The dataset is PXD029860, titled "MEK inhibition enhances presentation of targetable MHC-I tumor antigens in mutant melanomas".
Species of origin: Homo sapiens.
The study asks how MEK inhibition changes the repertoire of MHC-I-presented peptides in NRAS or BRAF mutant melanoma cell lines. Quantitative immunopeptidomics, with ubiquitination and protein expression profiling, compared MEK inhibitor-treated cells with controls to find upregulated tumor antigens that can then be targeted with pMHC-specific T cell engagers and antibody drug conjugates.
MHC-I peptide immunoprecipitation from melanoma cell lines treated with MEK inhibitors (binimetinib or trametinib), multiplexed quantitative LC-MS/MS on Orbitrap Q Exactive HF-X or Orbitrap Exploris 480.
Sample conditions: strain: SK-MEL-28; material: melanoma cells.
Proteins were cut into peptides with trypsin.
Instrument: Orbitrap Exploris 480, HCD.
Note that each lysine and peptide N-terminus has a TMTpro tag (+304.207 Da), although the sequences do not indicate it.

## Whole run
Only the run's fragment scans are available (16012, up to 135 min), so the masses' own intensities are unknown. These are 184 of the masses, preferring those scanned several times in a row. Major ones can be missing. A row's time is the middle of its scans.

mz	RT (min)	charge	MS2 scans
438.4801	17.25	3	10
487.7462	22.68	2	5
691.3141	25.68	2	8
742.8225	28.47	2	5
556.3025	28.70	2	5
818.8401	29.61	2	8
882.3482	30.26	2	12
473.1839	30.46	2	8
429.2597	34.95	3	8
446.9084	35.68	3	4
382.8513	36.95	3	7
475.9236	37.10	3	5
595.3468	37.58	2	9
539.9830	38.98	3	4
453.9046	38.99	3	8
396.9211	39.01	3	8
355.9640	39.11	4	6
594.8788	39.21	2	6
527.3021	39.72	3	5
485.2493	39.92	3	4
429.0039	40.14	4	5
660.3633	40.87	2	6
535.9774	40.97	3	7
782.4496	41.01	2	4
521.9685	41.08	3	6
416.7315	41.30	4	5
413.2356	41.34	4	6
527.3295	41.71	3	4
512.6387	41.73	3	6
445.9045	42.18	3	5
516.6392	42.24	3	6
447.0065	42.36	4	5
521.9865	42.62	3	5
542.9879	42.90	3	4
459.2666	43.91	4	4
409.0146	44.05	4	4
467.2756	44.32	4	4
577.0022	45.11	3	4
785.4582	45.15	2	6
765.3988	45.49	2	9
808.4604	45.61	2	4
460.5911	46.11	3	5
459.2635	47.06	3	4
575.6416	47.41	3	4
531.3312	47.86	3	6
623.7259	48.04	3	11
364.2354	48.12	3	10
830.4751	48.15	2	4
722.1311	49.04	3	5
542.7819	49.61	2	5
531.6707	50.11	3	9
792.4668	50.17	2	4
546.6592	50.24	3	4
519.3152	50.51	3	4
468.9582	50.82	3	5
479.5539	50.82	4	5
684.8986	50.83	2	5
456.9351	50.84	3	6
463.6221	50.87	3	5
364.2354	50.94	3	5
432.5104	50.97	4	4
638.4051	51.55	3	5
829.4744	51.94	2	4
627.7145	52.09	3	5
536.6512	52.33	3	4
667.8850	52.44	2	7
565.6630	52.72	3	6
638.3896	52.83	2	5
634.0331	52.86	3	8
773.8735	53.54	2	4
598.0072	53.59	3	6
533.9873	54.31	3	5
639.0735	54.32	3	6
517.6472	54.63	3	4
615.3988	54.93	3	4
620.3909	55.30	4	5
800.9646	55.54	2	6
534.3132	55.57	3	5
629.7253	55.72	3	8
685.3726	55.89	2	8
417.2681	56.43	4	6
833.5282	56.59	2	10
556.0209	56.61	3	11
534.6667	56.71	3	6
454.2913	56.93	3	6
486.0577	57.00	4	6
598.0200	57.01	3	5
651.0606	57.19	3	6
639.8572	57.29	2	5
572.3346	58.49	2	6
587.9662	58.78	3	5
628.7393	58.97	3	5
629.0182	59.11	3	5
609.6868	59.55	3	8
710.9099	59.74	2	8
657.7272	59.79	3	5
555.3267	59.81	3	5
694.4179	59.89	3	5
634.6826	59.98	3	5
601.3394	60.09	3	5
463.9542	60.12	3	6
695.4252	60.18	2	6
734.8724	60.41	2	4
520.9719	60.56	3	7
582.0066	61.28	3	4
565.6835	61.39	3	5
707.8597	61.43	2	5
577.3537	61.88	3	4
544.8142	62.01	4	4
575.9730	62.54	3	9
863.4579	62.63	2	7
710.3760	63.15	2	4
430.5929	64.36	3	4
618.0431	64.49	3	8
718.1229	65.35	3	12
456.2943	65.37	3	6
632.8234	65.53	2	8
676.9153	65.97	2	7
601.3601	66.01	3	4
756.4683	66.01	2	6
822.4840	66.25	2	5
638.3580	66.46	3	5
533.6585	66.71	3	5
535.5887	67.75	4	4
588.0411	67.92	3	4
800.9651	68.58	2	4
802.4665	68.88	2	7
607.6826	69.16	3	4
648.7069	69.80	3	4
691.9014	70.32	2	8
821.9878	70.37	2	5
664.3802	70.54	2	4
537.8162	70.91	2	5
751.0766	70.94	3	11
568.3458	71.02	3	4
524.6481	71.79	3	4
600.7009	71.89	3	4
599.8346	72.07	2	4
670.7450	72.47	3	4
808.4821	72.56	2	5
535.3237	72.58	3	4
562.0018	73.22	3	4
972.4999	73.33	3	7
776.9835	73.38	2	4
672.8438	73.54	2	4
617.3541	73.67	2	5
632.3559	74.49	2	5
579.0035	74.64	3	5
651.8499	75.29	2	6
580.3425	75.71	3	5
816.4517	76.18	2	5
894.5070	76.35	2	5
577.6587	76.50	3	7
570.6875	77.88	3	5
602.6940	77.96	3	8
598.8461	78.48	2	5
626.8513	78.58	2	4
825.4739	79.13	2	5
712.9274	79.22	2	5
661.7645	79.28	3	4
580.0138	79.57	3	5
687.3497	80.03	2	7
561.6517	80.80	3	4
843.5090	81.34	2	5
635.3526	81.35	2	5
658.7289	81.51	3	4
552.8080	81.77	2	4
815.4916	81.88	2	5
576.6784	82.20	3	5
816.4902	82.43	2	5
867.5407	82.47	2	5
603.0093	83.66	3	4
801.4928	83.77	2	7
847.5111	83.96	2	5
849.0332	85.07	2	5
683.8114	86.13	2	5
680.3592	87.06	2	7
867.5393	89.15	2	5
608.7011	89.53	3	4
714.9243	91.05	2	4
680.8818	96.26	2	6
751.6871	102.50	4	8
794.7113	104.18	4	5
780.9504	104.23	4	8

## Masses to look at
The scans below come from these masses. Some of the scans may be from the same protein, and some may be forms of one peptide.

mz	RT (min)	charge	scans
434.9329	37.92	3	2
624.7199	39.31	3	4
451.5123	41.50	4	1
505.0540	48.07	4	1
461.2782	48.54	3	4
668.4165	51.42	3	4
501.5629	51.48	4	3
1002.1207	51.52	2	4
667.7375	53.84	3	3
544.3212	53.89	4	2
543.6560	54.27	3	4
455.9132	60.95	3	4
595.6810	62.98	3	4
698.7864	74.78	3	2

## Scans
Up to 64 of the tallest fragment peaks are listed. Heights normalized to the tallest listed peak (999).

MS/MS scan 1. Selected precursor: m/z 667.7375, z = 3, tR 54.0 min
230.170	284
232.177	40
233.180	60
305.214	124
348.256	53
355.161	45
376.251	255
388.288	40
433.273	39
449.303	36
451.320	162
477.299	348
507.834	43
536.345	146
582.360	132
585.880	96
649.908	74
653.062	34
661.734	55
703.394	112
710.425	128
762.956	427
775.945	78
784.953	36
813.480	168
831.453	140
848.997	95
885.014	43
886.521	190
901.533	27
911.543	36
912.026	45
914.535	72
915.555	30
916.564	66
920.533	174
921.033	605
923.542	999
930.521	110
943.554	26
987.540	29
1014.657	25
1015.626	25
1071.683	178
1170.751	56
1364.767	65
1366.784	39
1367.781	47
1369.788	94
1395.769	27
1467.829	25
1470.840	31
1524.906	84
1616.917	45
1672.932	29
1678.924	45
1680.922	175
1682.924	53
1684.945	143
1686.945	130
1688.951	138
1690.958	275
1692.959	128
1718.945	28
Candidates:
1. ATPEQVGKMK [0.99]
From: X-ray repair cross-complementing protein 6 (XRCC6, P12956)
Peak identities:
305.214  whole tag
348.256  a1
355.161  int(PEQ)
376.251  b1
449.303  a2
451.320  y1
477.299  b2
507.834  y3²⁺
536.345  y4²⁺
582.360  y2
585.880  y5²⁺
649.908  y6²⁺
661.734  precursor-H2O³⁺
703.394  b4
710.425  b8²⁺
762.956  y8²⁺
775.945  b9²⁺
813.480  y9²⁺
831.453  b5
930.521  b6
943.554  int(PEQVGK)
987.540  b7
1014.657  y3
1071.683  y4
1170.751  y5
1524.906  y8

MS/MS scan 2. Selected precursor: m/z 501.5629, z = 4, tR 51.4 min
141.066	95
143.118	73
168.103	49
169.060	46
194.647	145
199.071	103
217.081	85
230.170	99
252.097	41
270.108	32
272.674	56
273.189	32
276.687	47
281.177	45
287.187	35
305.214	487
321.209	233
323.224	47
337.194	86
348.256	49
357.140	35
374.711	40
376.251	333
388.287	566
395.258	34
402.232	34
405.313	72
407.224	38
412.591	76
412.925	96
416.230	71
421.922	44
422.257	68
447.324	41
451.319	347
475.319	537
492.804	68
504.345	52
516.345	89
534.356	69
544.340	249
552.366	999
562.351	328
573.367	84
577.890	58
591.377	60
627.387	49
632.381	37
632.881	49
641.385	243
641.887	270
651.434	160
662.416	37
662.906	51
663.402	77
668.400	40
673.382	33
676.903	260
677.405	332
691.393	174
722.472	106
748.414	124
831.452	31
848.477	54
Candidates:
1. AVSEGTKAVTK [0.99]
From: Histone H2B type 3-B (H2BC26, Q8N257) (or a close relative)
Peak identities:
199.071  int(SE-H2O)
217.081  int(SE)
276.687  y2²⁺
305.214  whole tag
348.256  a1
376.251  b1
447.324  a2
451.319  y1
475.319  b2
504.345  int(KA)
534.356  a3
544.340  b3-H2O
552.366  y2
562.351  b3
573.367  int(GTK-H2O)
577.890  y5²⁺
591.377  int(GTK)
632.381  b7-H2O²⁺
632.881  b7-H2O²⁺ 13C
641.385  b7²⁺
641.887  b7²⁺ 13C
651.434  y3
662.416  int(GTKA)
663.402  a4
673.382  b4-H2O
676.903  b8²⁺
677.405  b8²⁺ 13C
691.393  b4
722.472  y4
748.414  b5
831.452  b6-H2O

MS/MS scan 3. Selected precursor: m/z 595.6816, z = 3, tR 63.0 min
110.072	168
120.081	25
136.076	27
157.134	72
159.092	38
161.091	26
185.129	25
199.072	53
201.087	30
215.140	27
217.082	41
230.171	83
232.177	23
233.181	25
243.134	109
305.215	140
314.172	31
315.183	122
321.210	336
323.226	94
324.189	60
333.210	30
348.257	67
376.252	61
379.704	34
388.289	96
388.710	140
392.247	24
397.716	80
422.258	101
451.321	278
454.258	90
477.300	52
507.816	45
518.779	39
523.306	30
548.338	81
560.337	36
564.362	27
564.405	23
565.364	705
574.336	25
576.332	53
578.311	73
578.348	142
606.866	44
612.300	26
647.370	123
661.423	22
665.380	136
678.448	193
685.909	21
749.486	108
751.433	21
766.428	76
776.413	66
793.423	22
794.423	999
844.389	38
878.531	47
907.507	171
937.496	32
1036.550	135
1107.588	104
Candidates:
1. ATTSELEAINK [0.99]
From: Structural maintenance of chromosomes protein 3 (SMC3, Q9UQE7)
Peak identities:
157.134  int(AI-CO)
185.129  int(AI)
199.072  int(SE-H2O)
201.087  int(EA)
215.140  int(EL-CO)
217.082  int(SE)
243.134  int(EL)
305.215  whole tag
314.172  int(LEA)
348.257  a1
376.252  b1
451.321  y1
477.300  b2
548.338  y2-NH3
560.337  b3-H2O
565.364  y2
578.348  b3
647.370  b4-H2O
661.423  y3-NH3
665.380  b4
678.448  y3
749.486  y4
766.428  a5
776.413  b5-H2O
794.423  b5
878.531  y5
907.507  b6
1036.550  b7
1107.588  b8

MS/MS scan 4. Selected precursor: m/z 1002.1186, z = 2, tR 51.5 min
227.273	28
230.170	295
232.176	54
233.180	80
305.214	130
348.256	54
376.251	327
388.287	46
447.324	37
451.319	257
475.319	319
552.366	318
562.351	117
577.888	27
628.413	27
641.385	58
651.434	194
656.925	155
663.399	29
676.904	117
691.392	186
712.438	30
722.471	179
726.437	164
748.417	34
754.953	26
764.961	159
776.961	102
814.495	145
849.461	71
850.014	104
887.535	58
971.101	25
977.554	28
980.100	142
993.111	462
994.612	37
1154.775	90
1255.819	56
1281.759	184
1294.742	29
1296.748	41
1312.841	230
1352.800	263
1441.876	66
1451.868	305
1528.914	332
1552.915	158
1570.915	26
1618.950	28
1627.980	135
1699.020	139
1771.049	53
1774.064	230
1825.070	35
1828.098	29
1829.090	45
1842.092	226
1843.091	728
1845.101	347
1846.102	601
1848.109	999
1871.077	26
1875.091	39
The same neutral mass as scan 2, at another charge and at about the same time. Shared peaks include scan 2's b5, b7²⁺, b8²⁺, y1, y2, y3, y4 and y5²⁺.
Candidates:
1. AVSEGTKAVTK [0.99]
From: Histone H2B type 3-B (H2BC26, Q8N257) (or a close relative)
Peak identities:
305.214  whole tag
348.256  a1
376.251  b1
447.324  a2
451.319  y1
475.319  b2
552.366  y2
562.351  b3
577.888  y5²⁺
628.413  y6²⁺
641.385  b7²⁺
651.434  y3
656.925  y7²⁺
663.399  a4
676.904  b8²⁺
691.392  b4
712.438  y8-H2O²⁺
722.471  y4
726.437  b9²⁺
748.417  b5
764.961  y9²⁺
776.961  b10²⁺
814.495  y10²⁺
849.461  b6
993.111  precursor-H2O²⁺
1154.775  y5
1255.819  y6
1281.759  b7
1312.841  y7
1352.800  b8
1441.876  y8
1451.868  b9
1528.914  y9
1552.915  b10
1627.980  y10

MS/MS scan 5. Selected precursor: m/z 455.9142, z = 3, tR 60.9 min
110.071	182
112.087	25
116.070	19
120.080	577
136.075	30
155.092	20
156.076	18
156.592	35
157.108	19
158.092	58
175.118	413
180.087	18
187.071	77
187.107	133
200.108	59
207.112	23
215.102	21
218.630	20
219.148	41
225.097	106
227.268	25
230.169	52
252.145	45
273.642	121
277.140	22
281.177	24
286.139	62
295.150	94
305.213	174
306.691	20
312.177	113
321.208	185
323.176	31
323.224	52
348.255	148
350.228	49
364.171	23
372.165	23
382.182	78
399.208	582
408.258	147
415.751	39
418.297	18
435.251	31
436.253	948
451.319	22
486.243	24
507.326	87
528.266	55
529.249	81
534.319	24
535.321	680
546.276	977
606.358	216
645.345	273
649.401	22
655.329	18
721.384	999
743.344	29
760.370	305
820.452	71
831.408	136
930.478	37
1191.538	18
Candidates:
1. MVADVFSHR [0.99]
From: Ubiquitin carboxyl-terminal hydrolase 11 (USP11, P51784)
Peak identities:
110.071  H immonium
112.087  R-NH3 immonium
120.080  F immonium
156.592  y2²⁺
157.108  y1-H2O
158.092  y1-NH3
175.118  y1
187.071  int(AD)
187.107  int(DV-CO)
200.108  y3²⁺
215.102  int(DV)
225.097  int(SH)
273.642  y4²⁺
286.139  int(VAD)
295.150  y2-NH3
305.213  whole tag
312.177  y2
323.176  y5²⁺
372.165  int(FSH)
382.182  y3-NH3
399.208  y3
408.258  a1
436.253  b1
507.326  a2
528.266  y4-H2O
529.249  y4-NH3
535.321  b2
546.276  y4
606.358  b3
645.345  y5
721.384  b4
743.344  y6-NH3
760.370  y6
820.452  b5
831.408  y7
930.478  y8

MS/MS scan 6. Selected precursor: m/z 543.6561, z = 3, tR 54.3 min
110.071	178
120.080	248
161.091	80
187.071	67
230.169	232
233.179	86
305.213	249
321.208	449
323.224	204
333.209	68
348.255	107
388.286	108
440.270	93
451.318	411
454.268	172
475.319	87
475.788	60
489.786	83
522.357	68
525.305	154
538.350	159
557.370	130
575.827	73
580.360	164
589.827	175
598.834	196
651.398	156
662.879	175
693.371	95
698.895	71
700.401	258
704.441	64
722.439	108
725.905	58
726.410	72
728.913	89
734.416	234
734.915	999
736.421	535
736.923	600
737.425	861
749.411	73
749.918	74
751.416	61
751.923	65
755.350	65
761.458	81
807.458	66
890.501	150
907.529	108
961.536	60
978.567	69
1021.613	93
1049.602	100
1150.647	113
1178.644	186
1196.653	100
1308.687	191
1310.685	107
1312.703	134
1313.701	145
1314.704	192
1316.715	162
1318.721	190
Candidates:
1. RIFGEAAEK [0.95]
From: Neurofibromin (NF1, P21359)
Peak identities:
120.080  F immonium
305.213  whole tag
451.318  y1
454.268  b5²⁺
489.786  b6²⁺
525.305  b7²⁺
557.370  b2-NH3
575.827  y8-H2O²⁺
580.360  y2
589.827  b8²⁺
651.398  y3
704.441  b3-NH3
722.439  y4
761.458  b4-NH3
890.501  b5-NH3
907.529  b5
961.536  b6-NH3
978.567  b6
1021.613  a7
1049.602  b7
1150.647  y8-H2O
1178.644  b8

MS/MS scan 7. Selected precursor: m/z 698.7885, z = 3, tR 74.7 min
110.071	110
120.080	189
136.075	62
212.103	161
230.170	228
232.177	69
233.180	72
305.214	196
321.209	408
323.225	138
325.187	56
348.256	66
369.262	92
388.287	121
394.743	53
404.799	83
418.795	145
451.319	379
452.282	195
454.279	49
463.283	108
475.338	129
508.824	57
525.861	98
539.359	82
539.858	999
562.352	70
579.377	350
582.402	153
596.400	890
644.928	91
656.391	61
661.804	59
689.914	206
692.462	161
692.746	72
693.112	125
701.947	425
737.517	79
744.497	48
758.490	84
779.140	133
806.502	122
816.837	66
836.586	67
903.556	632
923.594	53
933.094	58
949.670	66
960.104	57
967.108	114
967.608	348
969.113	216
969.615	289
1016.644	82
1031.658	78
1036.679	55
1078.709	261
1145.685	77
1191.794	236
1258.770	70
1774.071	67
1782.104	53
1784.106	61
Candidates:
1. KVIELPNIQK [0.99]
From: Ubiquitin carboxyl-terminal hydrolase 11 (USP11, P51784)
Peak identities:
212.103  int(PN)
305.214  whole tag
325.187  int(LPN)
369.262  b1²⁺
418.795  b2²⁺
451.319  y1
452.282  y5²⁺
475.338  b3²⁺
508.824  y6²⁺
539.858  b4²⁺
562.352  y2-NH3
579.377  y2
596.400  b5²⁺
644.928  b6²⁺
692.462  y3
693.112  precursor-NH3³⁺
701.947  b7²⁺
737.517  b1
758.490  b8²⁺
806.502  y4
836.586  b2
903.556  y5
949.670  b3
1016.644  y6
1078.709  b4
1145.685  y7
1191.794  b5
1258.770  y8

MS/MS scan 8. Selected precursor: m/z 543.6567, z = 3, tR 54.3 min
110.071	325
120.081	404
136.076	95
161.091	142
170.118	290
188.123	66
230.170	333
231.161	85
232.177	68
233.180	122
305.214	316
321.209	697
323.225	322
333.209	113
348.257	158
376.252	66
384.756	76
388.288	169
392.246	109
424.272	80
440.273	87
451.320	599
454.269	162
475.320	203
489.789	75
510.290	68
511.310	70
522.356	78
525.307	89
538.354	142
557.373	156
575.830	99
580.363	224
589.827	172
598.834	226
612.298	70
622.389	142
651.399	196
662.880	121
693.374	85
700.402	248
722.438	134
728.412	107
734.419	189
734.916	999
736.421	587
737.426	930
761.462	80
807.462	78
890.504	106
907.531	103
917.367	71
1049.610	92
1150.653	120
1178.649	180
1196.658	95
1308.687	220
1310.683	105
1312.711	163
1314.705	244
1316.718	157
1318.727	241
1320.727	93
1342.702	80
The same precursor as scan 6 and at about the same time. Shared peaks include that scan's b7, b7²⁺, b8, b8²⁺, y1, y2, y3 and y4.
Candidates:
1. RIFGEAAEK [0.98]
From: Neurofibromin (NF1, P21359)
Peak identities:
120.081  F immonium
231.161  b1²⁺
305.214  whole tag
451.320  y1
454.269  b5²⁺
489.789  b6²⁺
525.307  b7²⁺
557.373  b2-NH3
575.830  y8-H2O²⁺
580.363  y2
589.827  b8²⁺
651.399  y3
722.438  y4
761.462  b4-NH3
890.504  b5-NH3
907.531  b5
1049.610  b7
1150.653  y8-H2O
1178.649  b8

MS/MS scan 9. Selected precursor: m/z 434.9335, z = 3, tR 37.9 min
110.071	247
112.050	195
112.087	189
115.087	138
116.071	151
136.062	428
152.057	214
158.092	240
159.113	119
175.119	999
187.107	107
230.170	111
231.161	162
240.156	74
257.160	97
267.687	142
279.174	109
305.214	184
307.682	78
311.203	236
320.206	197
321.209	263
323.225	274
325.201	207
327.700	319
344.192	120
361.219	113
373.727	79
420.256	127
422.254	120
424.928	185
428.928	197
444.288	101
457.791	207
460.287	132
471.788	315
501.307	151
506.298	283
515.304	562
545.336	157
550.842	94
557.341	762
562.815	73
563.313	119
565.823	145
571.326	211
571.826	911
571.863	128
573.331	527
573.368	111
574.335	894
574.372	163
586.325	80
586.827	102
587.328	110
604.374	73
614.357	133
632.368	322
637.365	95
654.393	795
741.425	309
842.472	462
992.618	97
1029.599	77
Candidates:
1. RTSPPVSVR [0.99]
From: Syntaphilin (SNPH, O15079)
Peak identities:
112.087  R-NH3 immonium
158.092  y1-NH3
159.113  int(VS-CO)
175.119  y1
187.107  int(VS)
231.161  b1²⁺
257.160  y2-NH3
279.174  y5²⁺
305.214  whole tag
325.201  b3²⁺
327.700  y6²⁺
344.192  y3-NH3
361.219  y3
373.727  b4²⁺
422.254  b5²⁺
428.928  precursor-H2O³⁺
460.287  y4
471.788  b6²⁺
506.298  b7-H2O²⁺
515.304  b7²⁺
545.336  b2-NH3
557.341  y5
632.368  b3-NH3
637.365  y6-NH3
654.393  y6
741.425  y7
842.472  y8
1029.599  b7

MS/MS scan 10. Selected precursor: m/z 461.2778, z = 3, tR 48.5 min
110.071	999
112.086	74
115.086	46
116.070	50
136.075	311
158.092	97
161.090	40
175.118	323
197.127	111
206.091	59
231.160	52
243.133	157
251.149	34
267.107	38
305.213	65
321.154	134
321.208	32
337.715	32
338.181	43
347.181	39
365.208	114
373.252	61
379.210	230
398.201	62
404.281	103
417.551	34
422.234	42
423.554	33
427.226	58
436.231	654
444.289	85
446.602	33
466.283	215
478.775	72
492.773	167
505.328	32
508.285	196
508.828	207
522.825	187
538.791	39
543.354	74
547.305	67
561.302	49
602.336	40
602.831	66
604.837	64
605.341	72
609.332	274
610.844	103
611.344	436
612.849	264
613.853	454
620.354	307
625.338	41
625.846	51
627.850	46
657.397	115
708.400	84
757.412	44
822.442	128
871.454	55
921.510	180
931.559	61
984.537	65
Candidates:
1. RVNVTGIYR [0.99]
From: DNA replication licensing factor MCM4 (MCM4, P33991)
Peak identities:
112.086  R-NH3 immonium
136.075  Y immonium
158.092  y1-NH3
175.118  y1
231.160  b1²⁺
305.213  whole tag
321.154  y2-NH3
337.715  b3²⁺
338.181  y2
466.283  b6²⁺
508.285  y4
522.825  b7²⁺
543.354  b2-NH3
609.332  y5
657.397  b3-NH3
708.400  y6
822.442  y7
921.510  y8
931.559  b6

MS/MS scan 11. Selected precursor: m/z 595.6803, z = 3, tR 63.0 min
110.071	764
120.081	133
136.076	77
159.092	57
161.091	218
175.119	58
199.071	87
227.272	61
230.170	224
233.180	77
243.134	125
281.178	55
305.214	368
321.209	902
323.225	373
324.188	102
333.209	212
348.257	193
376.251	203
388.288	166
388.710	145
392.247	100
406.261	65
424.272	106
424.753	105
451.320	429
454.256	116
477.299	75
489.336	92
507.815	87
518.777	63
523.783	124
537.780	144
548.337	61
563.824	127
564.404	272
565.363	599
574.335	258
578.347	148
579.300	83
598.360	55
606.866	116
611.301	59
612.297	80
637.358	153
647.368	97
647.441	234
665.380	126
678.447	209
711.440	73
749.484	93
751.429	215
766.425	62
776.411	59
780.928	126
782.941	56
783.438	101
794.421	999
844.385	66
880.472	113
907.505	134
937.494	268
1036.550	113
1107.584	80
Same precursor as scan 3 and at about the same time. Recurring here: scan 3's b5, b6, b7, b8, y1, y2, y3 and y4.
Candidates:
1. ATTSELEAINK [0.99]
From: Structural maintenance of chromosomes protein 3 (SMC3, Q9UQE7)
Peak identities:
305.214  whole tag
348.257  a1
376.251  b1
451.320  y1
477.299  b2
548.337  y2-NH3
565.363  y2
578.347  b3
647.368  b4-H2O
665.380  b4
678.447  y3
749.484  y4
766.425  a5
776.411  b5-H2O
794.421  b5
907.505  b6
1036.550  b7
1107.584  b8

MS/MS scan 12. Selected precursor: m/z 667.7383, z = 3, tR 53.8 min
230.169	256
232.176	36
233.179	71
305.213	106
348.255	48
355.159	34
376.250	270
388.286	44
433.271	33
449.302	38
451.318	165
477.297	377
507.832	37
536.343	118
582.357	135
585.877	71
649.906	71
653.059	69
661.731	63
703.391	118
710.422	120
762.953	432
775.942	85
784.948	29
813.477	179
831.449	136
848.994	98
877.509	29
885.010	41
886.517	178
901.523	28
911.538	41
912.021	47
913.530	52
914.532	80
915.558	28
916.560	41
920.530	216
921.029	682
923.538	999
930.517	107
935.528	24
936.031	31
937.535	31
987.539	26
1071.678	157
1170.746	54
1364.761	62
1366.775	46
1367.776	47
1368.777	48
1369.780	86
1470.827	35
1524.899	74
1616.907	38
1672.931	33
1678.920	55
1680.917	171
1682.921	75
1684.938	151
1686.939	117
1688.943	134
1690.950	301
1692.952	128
The same precursor as scan 1 and at about the same time. The peaks in common include that scan's y4, y4²⁺, y5, y5²⁺, y6²⁺, y8, y8²⁺ and y9²⁺.
Candidates:
1. ATPEQVGKMK [0.99]
From: X-ray repair cross-complementing protein 6 (XRCC6, P12956)
Peak identities:
305.213  whole tag
348.255  a1
355.159  int(PEQ)
376.250  b1
449.302  a2
451.318  y1
477.297  b2
507.832  y3²⁺
536.343  y4²⁺
582.357  y2
585.877  y5²⁺
649.906  y6²⁺
661.731  precursor-H2O³⁺
703.391  b4
710.422  b8²⁺
762.953  y8²⁺
775.942  b9²⁺
813.477  y9²⁺
831.449  b5
930.517  b6
987.539  b7
1071.678  y4
1170.746  y5
1524.899  y8

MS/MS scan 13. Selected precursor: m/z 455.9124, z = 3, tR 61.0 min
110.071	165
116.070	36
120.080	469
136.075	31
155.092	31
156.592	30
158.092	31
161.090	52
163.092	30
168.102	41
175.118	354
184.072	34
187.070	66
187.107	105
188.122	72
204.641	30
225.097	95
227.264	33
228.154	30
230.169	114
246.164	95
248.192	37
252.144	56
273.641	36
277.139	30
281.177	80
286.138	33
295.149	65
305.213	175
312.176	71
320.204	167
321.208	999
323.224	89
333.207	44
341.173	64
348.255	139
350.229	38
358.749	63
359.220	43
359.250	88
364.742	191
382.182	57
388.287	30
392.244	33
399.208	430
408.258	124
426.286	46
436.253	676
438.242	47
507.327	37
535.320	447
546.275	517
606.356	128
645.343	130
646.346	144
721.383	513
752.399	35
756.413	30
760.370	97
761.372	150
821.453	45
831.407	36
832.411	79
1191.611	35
Same precursor as scan 5 and at about the same time. Shared peaks include scan 5's y2, y2²⁺, y3, y4, y4²⁺, y5, y6 and y7.
Candidates:
1. MVADVFSHR [0.99]
From: Ubiquitin carboxyl-terminal hydrolase 11 (USP11, P51784)
Peak identities:
110.071  H immonium
120.080  F immonium
156.592  y2²⁺
158.092  y1-NH3
175.118  y1
187.070  int(AD)
225.097  int(SH)
273.641  y4²⁺
286.138  int(VAD)
295.149  y2-NH3
305.213  whole tag
312.176  y2
382.182  y3-NH3
399.208  y3
408.258  a1
436.253  b1
507.327  a2
535.320  b2
546.275  y4
606.356  b3
645.343  y5
721.383  b4
760.370  y6
831.407  y7
1191.611  b8

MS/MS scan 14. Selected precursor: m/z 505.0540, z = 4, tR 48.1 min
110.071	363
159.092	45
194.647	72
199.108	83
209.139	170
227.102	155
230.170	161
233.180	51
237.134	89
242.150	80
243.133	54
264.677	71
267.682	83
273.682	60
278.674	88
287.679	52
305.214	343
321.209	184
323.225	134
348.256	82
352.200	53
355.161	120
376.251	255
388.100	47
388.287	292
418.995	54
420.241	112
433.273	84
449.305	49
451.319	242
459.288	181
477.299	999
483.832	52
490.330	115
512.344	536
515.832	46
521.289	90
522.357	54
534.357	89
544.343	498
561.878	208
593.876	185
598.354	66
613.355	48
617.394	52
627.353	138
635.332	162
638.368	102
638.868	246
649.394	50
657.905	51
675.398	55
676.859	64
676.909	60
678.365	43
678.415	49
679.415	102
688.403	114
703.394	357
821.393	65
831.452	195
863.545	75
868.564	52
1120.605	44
Compared with scan 12, this peptide measures about 15.99 Da heavier. Shared peaks include scan 12's b1, b2, b4, b5 and y1. Shifted by that mass, divided by the ion's charge: that scan's y2 to 598.354, y3²⁺ to 515.832, y4²⁺ to 544.343, y5²⁺ to 593.876, y6²⁺ to 657.905.
Candidates:
1. ATPEQVGKM(+15.99)K [0.99]
From: X-ray repair cross-complementing protein 6 (XRCC6, P12956)
Peak identities:
305.214  whole tag
348.256  a1
355.161  int(PEQ)
376.251  b1
449.305  a2
451.319  y1
459.288  b2-H2O
477.299  b2
483.832  y3-CH4SO²⁺
512.344  y4-CH4SO²⁺
515.832  y3²⁺
534.357  y2-CH4SO
544.343  y4²⁺
561.878  y5-CH4SO²⁺
593.876  y5²⁺
598.354  y2
649.394  y6-NH3²⁺
657.905  y6²⁺
675.398  a4
703.394  b4
831.452  b5

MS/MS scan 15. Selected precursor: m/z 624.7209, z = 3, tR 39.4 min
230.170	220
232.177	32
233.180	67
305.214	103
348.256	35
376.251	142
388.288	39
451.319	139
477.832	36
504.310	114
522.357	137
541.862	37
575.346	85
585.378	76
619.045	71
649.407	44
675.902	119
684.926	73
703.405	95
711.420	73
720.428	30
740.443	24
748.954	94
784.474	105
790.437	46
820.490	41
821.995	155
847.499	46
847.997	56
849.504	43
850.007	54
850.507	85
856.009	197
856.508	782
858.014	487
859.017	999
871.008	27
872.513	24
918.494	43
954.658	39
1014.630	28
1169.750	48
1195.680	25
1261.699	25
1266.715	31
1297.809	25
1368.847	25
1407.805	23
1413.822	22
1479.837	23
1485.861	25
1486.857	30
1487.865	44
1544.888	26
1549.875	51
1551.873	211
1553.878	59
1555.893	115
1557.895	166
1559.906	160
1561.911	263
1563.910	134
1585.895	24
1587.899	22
Candidates:
1. AQAQSQKAK [0.99]
From: Large ribosomal subunit protein eL34 (RPL34, P49207)
Peak identities:
305.214  whole tag
348.256  a1
376.251  b1
451.319  y1
477.832  y3²⁺
504.310  b2
522.357  y2
541.862  y4²⁺
575.346  b3
585.378  y5²⁺
619.045  precursor-NH3³⁺
649.407  y6²⁺
675.902  b7²⁺
684.926  y7²⁺
703.405  b4
711.420  b8²⁺
740.443  y8-NH3²⁺
748.954  y8²⁺
790.437  b5
918.494  b6
954.658  y3
1169.750  y5
1297.809  y6
1368.847  y7

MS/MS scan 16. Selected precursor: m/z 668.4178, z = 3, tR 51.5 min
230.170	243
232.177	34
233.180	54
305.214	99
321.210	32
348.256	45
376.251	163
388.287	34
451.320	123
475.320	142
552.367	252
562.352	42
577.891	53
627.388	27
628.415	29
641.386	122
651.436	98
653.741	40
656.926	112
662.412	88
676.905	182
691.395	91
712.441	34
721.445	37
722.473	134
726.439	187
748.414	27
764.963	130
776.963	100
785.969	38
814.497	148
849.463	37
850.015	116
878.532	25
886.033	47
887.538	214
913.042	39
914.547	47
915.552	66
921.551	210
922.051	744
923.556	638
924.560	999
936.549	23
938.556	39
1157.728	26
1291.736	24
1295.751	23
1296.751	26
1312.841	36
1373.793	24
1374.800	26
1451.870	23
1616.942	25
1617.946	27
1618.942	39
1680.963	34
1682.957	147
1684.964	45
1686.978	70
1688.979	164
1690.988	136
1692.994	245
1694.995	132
The same neutral mass as scan 4, at another charge and at about the same time. The peaks in common include scan 4's y3, y4, y5²⁺, y6²⁺, y7, y7²⁺, y9²⁺ and y10²⁺.
Candidates:
1. AVSEGTKAVTK [0.99]
From: Histone H2B type 3-B (H2BC26, Q8N257) (or a close relative)
Peak identities:
305.214  whole tag
348.256  a1
376.251  b1
451.320  y1
475.320  b2
552.367  y2
562.352  b3
577.891  y5²⁺
628.415  y6²⁺
641.386  b7²⁺
651.436  y3
656.926  y7²⁺
662.412  precursor-H2O³⁺
676.905  b8²⁺
691.395  b4
712.441  y8-H2O²⁺
721.445  y8²⁺
722.473  y4
726.439  b9²⁺
748.414  b5
764.963  y9²⁺
776.963  b10²⁺
814.497  y10²⁺
849.463  b6
1312.841  y7
1451.870  b9

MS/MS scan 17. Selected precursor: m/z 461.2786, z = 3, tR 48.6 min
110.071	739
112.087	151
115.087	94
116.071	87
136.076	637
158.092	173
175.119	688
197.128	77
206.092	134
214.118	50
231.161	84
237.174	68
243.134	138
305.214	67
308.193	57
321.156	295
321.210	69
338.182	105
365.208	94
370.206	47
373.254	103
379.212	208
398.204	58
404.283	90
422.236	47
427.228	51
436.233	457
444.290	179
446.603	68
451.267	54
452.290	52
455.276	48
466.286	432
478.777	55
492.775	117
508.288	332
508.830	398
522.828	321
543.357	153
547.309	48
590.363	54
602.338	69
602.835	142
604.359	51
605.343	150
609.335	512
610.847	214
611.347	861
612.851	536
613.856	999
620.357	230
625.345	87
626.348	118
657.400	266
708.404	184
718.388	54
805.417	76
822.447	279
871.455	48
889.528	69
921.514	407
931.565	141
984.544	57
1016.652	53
Same precursor as scan 10 and at about the same time. The peaks in common include scan 10's b7²⁺, y1, y2, y4, y5, y6, y7 and y8.
Candidates:
1. RVNVTGIYR [0.99]
From: DNA replication licensing factor MCM4 (MCM4, P33991)
Peak identities:
112.087  R-NH3 immonium
136.076  Y immonium
158.092  y1-NH3
175.119  y1
214.118  int(VN)
231.161  b1²⁺
305.214  whole tag
321.156  y2-NH3
338.182  y2
451.267  y3
455.276  precursor-H2O³⁺
466.286  b6²⁺
508.288  y4
522.828  b7²⁺
543.357  b2-NH3
604.359  b8²⁺
609.335  y5
657.400  b3-NH3
708.404  y6
805.417  y7-NH3
822.447  y7
921.514  y8
931.565  b6

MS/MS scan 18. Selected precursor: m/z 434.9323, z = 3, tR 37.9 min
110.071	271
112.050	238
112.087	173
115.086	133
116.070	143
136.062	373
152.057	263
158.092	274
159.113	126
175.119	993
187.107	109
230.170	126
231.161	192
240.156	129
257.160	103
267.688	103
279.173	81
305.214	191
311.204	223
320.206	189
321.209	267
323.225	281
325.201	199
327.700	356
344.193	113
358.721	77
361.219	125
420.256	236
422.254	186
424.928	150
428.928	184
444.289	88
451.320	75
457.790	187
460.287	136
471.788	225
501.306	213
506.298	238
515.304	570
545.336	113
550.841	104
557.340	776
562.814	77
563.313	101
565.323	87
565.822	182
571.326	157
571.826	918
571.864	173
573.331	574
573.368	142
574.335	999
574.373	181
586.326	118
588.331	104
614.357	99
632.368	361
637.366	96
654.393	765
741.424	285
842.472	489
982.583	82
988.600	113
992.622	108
Same precursor as scan 9 and at about the same time. The peaks in common include that scan's y3, y4, y5, y5²⁺, y6, y6²⁺, y7 and y8.
Candidates:
1. RTSPPVSVR [0.99]
From: Syntaphilin (SNPH, O15079)
Peak identities:
112.087  R-NH3 immonium
158.092  y1-NH3
159.113  int(VS-CO)
175.119  y1
187.107  int(VS)
231.161  b1²⁺
257.160  y2-NH3
279.173  y5²⁺
305.214  whole tag
325.201  b3²⁺
327.700  y6²⁺
344.193  y3-NH3
361.219  y3
422.254  b5²⁺
428.928  precursor-H2O³⁺
460.287  y4
471.788  b6²⁺
506.298  b7-H2O²⁺
515.304  b7²⁺
545.336  b2-NH3
557.340  y5
632.368  b3-NH3
637.366  y6-NH3
654.393  y6
741.424  y7
842.472  y8

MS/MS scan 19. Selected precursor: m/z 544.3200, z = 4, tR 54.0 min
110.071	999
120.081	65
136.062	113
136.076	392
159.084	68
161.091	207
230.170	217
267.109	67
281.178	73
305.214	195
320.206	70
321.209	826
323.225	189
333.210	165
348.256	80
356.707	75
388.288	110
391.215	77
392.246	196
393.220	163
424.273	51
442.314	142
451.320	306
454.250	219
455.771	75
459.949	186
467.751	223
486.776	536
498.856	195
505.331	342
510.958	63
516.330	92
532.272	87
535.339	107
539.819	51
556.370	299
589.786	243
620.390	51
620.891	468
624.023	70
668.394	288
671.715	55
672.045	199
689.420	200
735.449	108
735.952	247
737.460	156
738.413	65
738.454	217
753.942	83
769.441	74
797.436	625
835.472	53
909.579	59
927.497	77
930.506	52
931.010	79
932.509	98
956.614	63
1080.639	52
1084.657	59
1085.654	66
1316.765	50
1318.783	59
Candidates:
1. SIYEHEDIKK [0.99]
From: DNA replication licensing factor MCM4 (MCM4, P33991)
Peak identities:
110.071  H immonium
136.076  Y immonium
267.109  int(EH)
305.214  whole tag
392.246  b1
442.314  y2²⁺
451.320  y1
459.949  y6³⁺
467.751  b5²⁺
498.856  y3²⁺
505.331  b2
532.272  b6²⁺
539.819  precursor-H2O⁴⁺
556.370  y4²⁺
589.786  b7²⁺
620.891  y5²⁺
668.394  b3
689.420  y6²⁺
753.942  y7²⁺
769.441  a4
797.436  b4
835.472  y8²⁺

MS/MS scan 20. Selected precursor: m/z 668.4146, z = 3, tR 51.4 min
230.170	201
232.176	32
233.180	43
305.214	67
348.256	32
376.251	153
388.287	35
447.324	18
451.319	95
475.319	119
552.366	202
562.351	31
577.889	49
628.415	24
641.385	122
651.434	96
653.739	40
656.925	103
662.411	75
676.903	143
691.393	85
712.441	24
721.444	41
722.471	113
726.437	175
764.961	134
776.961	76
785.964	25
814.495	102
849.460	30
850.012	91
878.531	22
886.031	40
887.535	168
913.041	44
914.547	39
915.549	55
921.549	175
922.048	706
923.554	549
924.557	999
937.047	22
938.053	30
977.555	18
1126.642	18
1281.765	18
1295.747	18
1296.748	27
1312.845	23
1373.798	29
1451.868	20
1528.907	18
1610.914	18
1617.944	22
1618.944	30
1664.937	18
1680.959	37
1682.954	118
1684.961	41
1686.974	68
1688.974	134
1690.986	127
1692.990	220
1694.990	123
Same neutral mass as scan 2, at another charge and at about the same time. Shared peaks include that scan's b4, b7²⁺, b8²⁺, y1, y2, y3, y4 and y5²⁺.
Candidates:
1. AVSEGTKAVTK [0.99]
From: Histone H2B type 3-B (H2BC26, Q8N257) (or a close relative)
Peak identities:
305.214  whole tag
348.256  a1
376.251  b1
447.324  a2
451.319  y1
475.319  b2
552.366  y2
562.351  b3
577.889  y5²⁺
628.415  y6²⁺
641.385  b7²⁺
651.434  y3
656.925  y7²⁺
662.411  precursor-H2O³⁺
676.903  b8²⁺
691.393  b4
712.441  y8-H2O²⁺
721.444  y8²⁺
722.471  y4
726.437  b9²⁺
764.961  y9²⁺
776.961  b10²⁺
814.495  y10²⁺
849.460  b6
1281.765  b7
1312.845  y7
1451.868  b9
1528.907  y9

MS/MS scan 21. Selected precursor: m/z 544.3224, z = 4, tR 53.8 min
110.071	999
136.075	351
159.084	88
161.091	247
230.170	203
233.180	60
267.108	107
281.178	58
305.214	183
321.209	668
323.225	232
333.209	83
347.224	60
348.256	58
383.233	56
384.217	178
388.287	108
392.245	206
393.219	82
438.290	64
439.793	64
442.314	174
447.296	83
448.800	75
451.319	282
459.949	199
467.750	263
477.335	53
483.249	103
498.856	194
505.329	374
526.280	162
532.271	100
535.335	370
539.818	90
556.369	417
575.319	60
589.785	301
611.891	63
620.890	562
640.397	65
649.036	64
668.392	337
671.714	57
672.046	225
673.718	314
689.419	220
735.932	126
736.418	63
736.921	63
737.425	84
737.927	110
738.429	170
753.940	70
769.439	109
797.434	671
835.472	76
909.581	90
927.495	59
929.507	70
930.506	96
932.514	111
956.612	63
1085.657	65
The same precursor as scan 19 and at about the same time. Shared peaks include scan 19's y2²⁺, y3²⁺, y4²⁺, y5²⁺, y6²⁺, y6³⁺, y7²⁺ and y8²⁺.
Candidates:
1. SIYEHEDIKK [0.99]
From: DNA replication licensing factor MCM4 (MCM4, P33991)
Peak identities:
110.071  H immonium
136.075  Y immonium
267.108  int(EH)
305.214  whole tag
392.245  b1
442.314  y2²⁺
451.319  y1
459.949  y6³⁺
467.750  b5²⁺
477.335  a2
498.856  y3²⁺
505.329  b2
532.271  b6²⁺
539.818  precursor-H2O⁴⁺
556.369  y4²⁺
575.319  b9³⁺
589.785  b7²⁺
620.890  y5²⁺
640.397  a3
668.392  b3
689.419  y6²⁺
753.940  y7²⁺
769.439  a4
797.434  b4
835.472  y8²⁺

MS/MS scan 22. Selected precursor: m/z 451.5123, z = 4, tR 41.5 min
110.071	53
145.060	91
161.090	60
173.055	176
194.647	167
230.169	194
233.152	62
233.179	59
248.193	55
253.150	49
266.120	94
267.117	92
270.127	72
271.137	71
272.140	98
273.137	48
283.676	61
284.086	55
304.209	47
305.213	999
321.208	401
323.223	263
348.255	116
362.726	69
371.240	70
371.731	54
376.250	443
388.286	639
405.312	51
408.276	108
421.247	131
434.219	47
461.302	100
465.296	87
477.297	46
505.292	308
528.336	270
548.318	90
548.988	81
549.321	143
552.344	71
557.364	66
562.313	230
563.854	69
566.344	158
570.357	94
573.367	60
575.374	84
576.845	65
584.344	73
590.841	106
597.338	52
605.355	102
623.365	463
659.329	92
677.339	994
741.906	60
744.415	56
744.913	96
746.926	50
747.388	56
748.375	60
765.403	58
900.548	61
Candidates:
1. AEGDAKGDK [0.90]
From: Non-histone chromosomal protein HMG-17 (HMGN2, P05204)
Peak identities:
283.676  y2²⁺
305.213  whole tag
348.255  a1
376.250  b1
477.297  a2
505.292  b2
528.336  y4²⁺
549.321  y2-NH3
562.313  b3
563.854  y5²⁺
566.344  y2
590.841  b6²⁺
605.355  y3-H2O
623.365  y3
659.329  b4-H2O
677.339  b4
748.375  b5

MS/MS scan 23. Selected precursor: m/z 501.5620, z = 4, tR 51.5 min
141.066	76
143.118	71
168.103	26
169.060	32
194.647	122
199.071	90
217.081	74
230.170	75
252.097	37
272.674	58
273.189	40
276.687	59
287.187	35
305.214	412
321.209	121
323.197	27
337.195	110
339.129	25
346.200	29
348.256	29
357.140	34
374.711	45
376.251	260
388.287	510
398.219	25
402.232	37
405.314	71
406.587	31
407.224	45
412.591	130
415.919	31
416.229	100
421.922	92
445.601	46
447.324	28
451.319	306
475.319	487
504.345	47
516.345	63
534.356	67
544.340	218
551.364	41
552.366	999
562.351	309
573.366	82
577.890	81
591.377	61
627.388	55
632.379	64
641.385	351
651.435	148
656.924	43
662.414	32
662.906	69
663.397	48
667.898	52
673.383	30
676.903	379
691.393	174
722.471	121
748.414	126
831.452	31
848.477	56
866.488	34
The same neutral mass as scan 20, at another charge and at about the same time. Shared peaks include that scan's b7²⁺, b8²⁺, y1, y2, y3, y4, y5²⁺ and y7²⁺.
Candidates:
1. AVSEGTKAVTK [0.99]
From: Histone H2B type 3-B (H2BC26, Q8N257) (or a close relative)
Peak identities:
199.071  int(SE-H2O)
217.081  int(SE)
276.687  y2²⁺
305.214  whole tag
348.256  a1
376.251  b1
447.324  a2
451.319  y1
475.319  b2
504.345  int(KA)
534.356  a3
544.340  b3-H2O
552.366  y2
562.351  b3
573.366  int(GTK-H2O)
577.890  y5²⁺
591.377  int(GTK)
632.379  b7-H2O²⁺
641.385  b7²⁺
651.435  y3
656.924  y7²⁺
662.414  int(GTKA)
663.397  a4
667.898  b8-H2O²⁺
673.383  b4-H2O
676.903  b8²⁺
691.393  b4
722.471  y4
748.414  b5
831.452  b6-H2O

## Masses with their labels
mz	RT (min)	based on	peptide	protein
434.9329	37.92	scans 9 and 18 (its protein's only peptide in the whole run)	RTSPPVSVR	SNPH (rests on one peptide)
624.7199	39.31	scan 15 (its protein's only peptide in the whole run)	AQAQSQKAK	RPL34 (rests on one peptide)
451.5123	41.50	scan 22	AEGDAKGDK	HMGN2
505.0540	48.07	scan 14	ATPEQVGKM(+15.99)K	XRCC6
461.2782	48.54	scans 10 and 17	RVNVTGIYR	MCM4
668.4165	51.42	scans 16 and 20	AVSEGTKAVTK	H2BC26 (or a close relative)
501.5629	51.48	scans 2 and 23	AVSEGTKAVTK	H2BC26 (or a close relative)
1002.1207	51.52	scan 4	AVSEGTKAVTK	H2BC26 (or a close relative)
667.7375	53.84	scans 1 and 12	ATPEQVGKMK	XRCC6
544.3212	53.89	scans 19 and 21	SIYEHEDIKK	MCM4
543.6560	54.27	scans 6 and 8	RIFGEAAEK	NF1
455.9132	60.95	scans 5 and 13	MVADVFSHR	USP11
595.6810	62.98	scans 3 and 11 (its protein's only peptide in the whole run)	ATTSELEAINK	SMC3 (rests on one peptide)
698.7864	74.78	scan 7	KVIELPNIQK	USP11

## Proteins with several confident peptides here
- Scans 5, 7 and 13: 2 peptides of Ubiquitin carboxyl-terminal hydrolase 11 (USP11, P51784). These scans cover residues 182-191 and 541-549 of its 963 residues.
- Scans 10, 17, 19 and 21: 2 peptides of DNA replication licensing factor MCM4 (MCM4, P33991). These scans cover residues 387-395 and 469-478 of its 863 residues.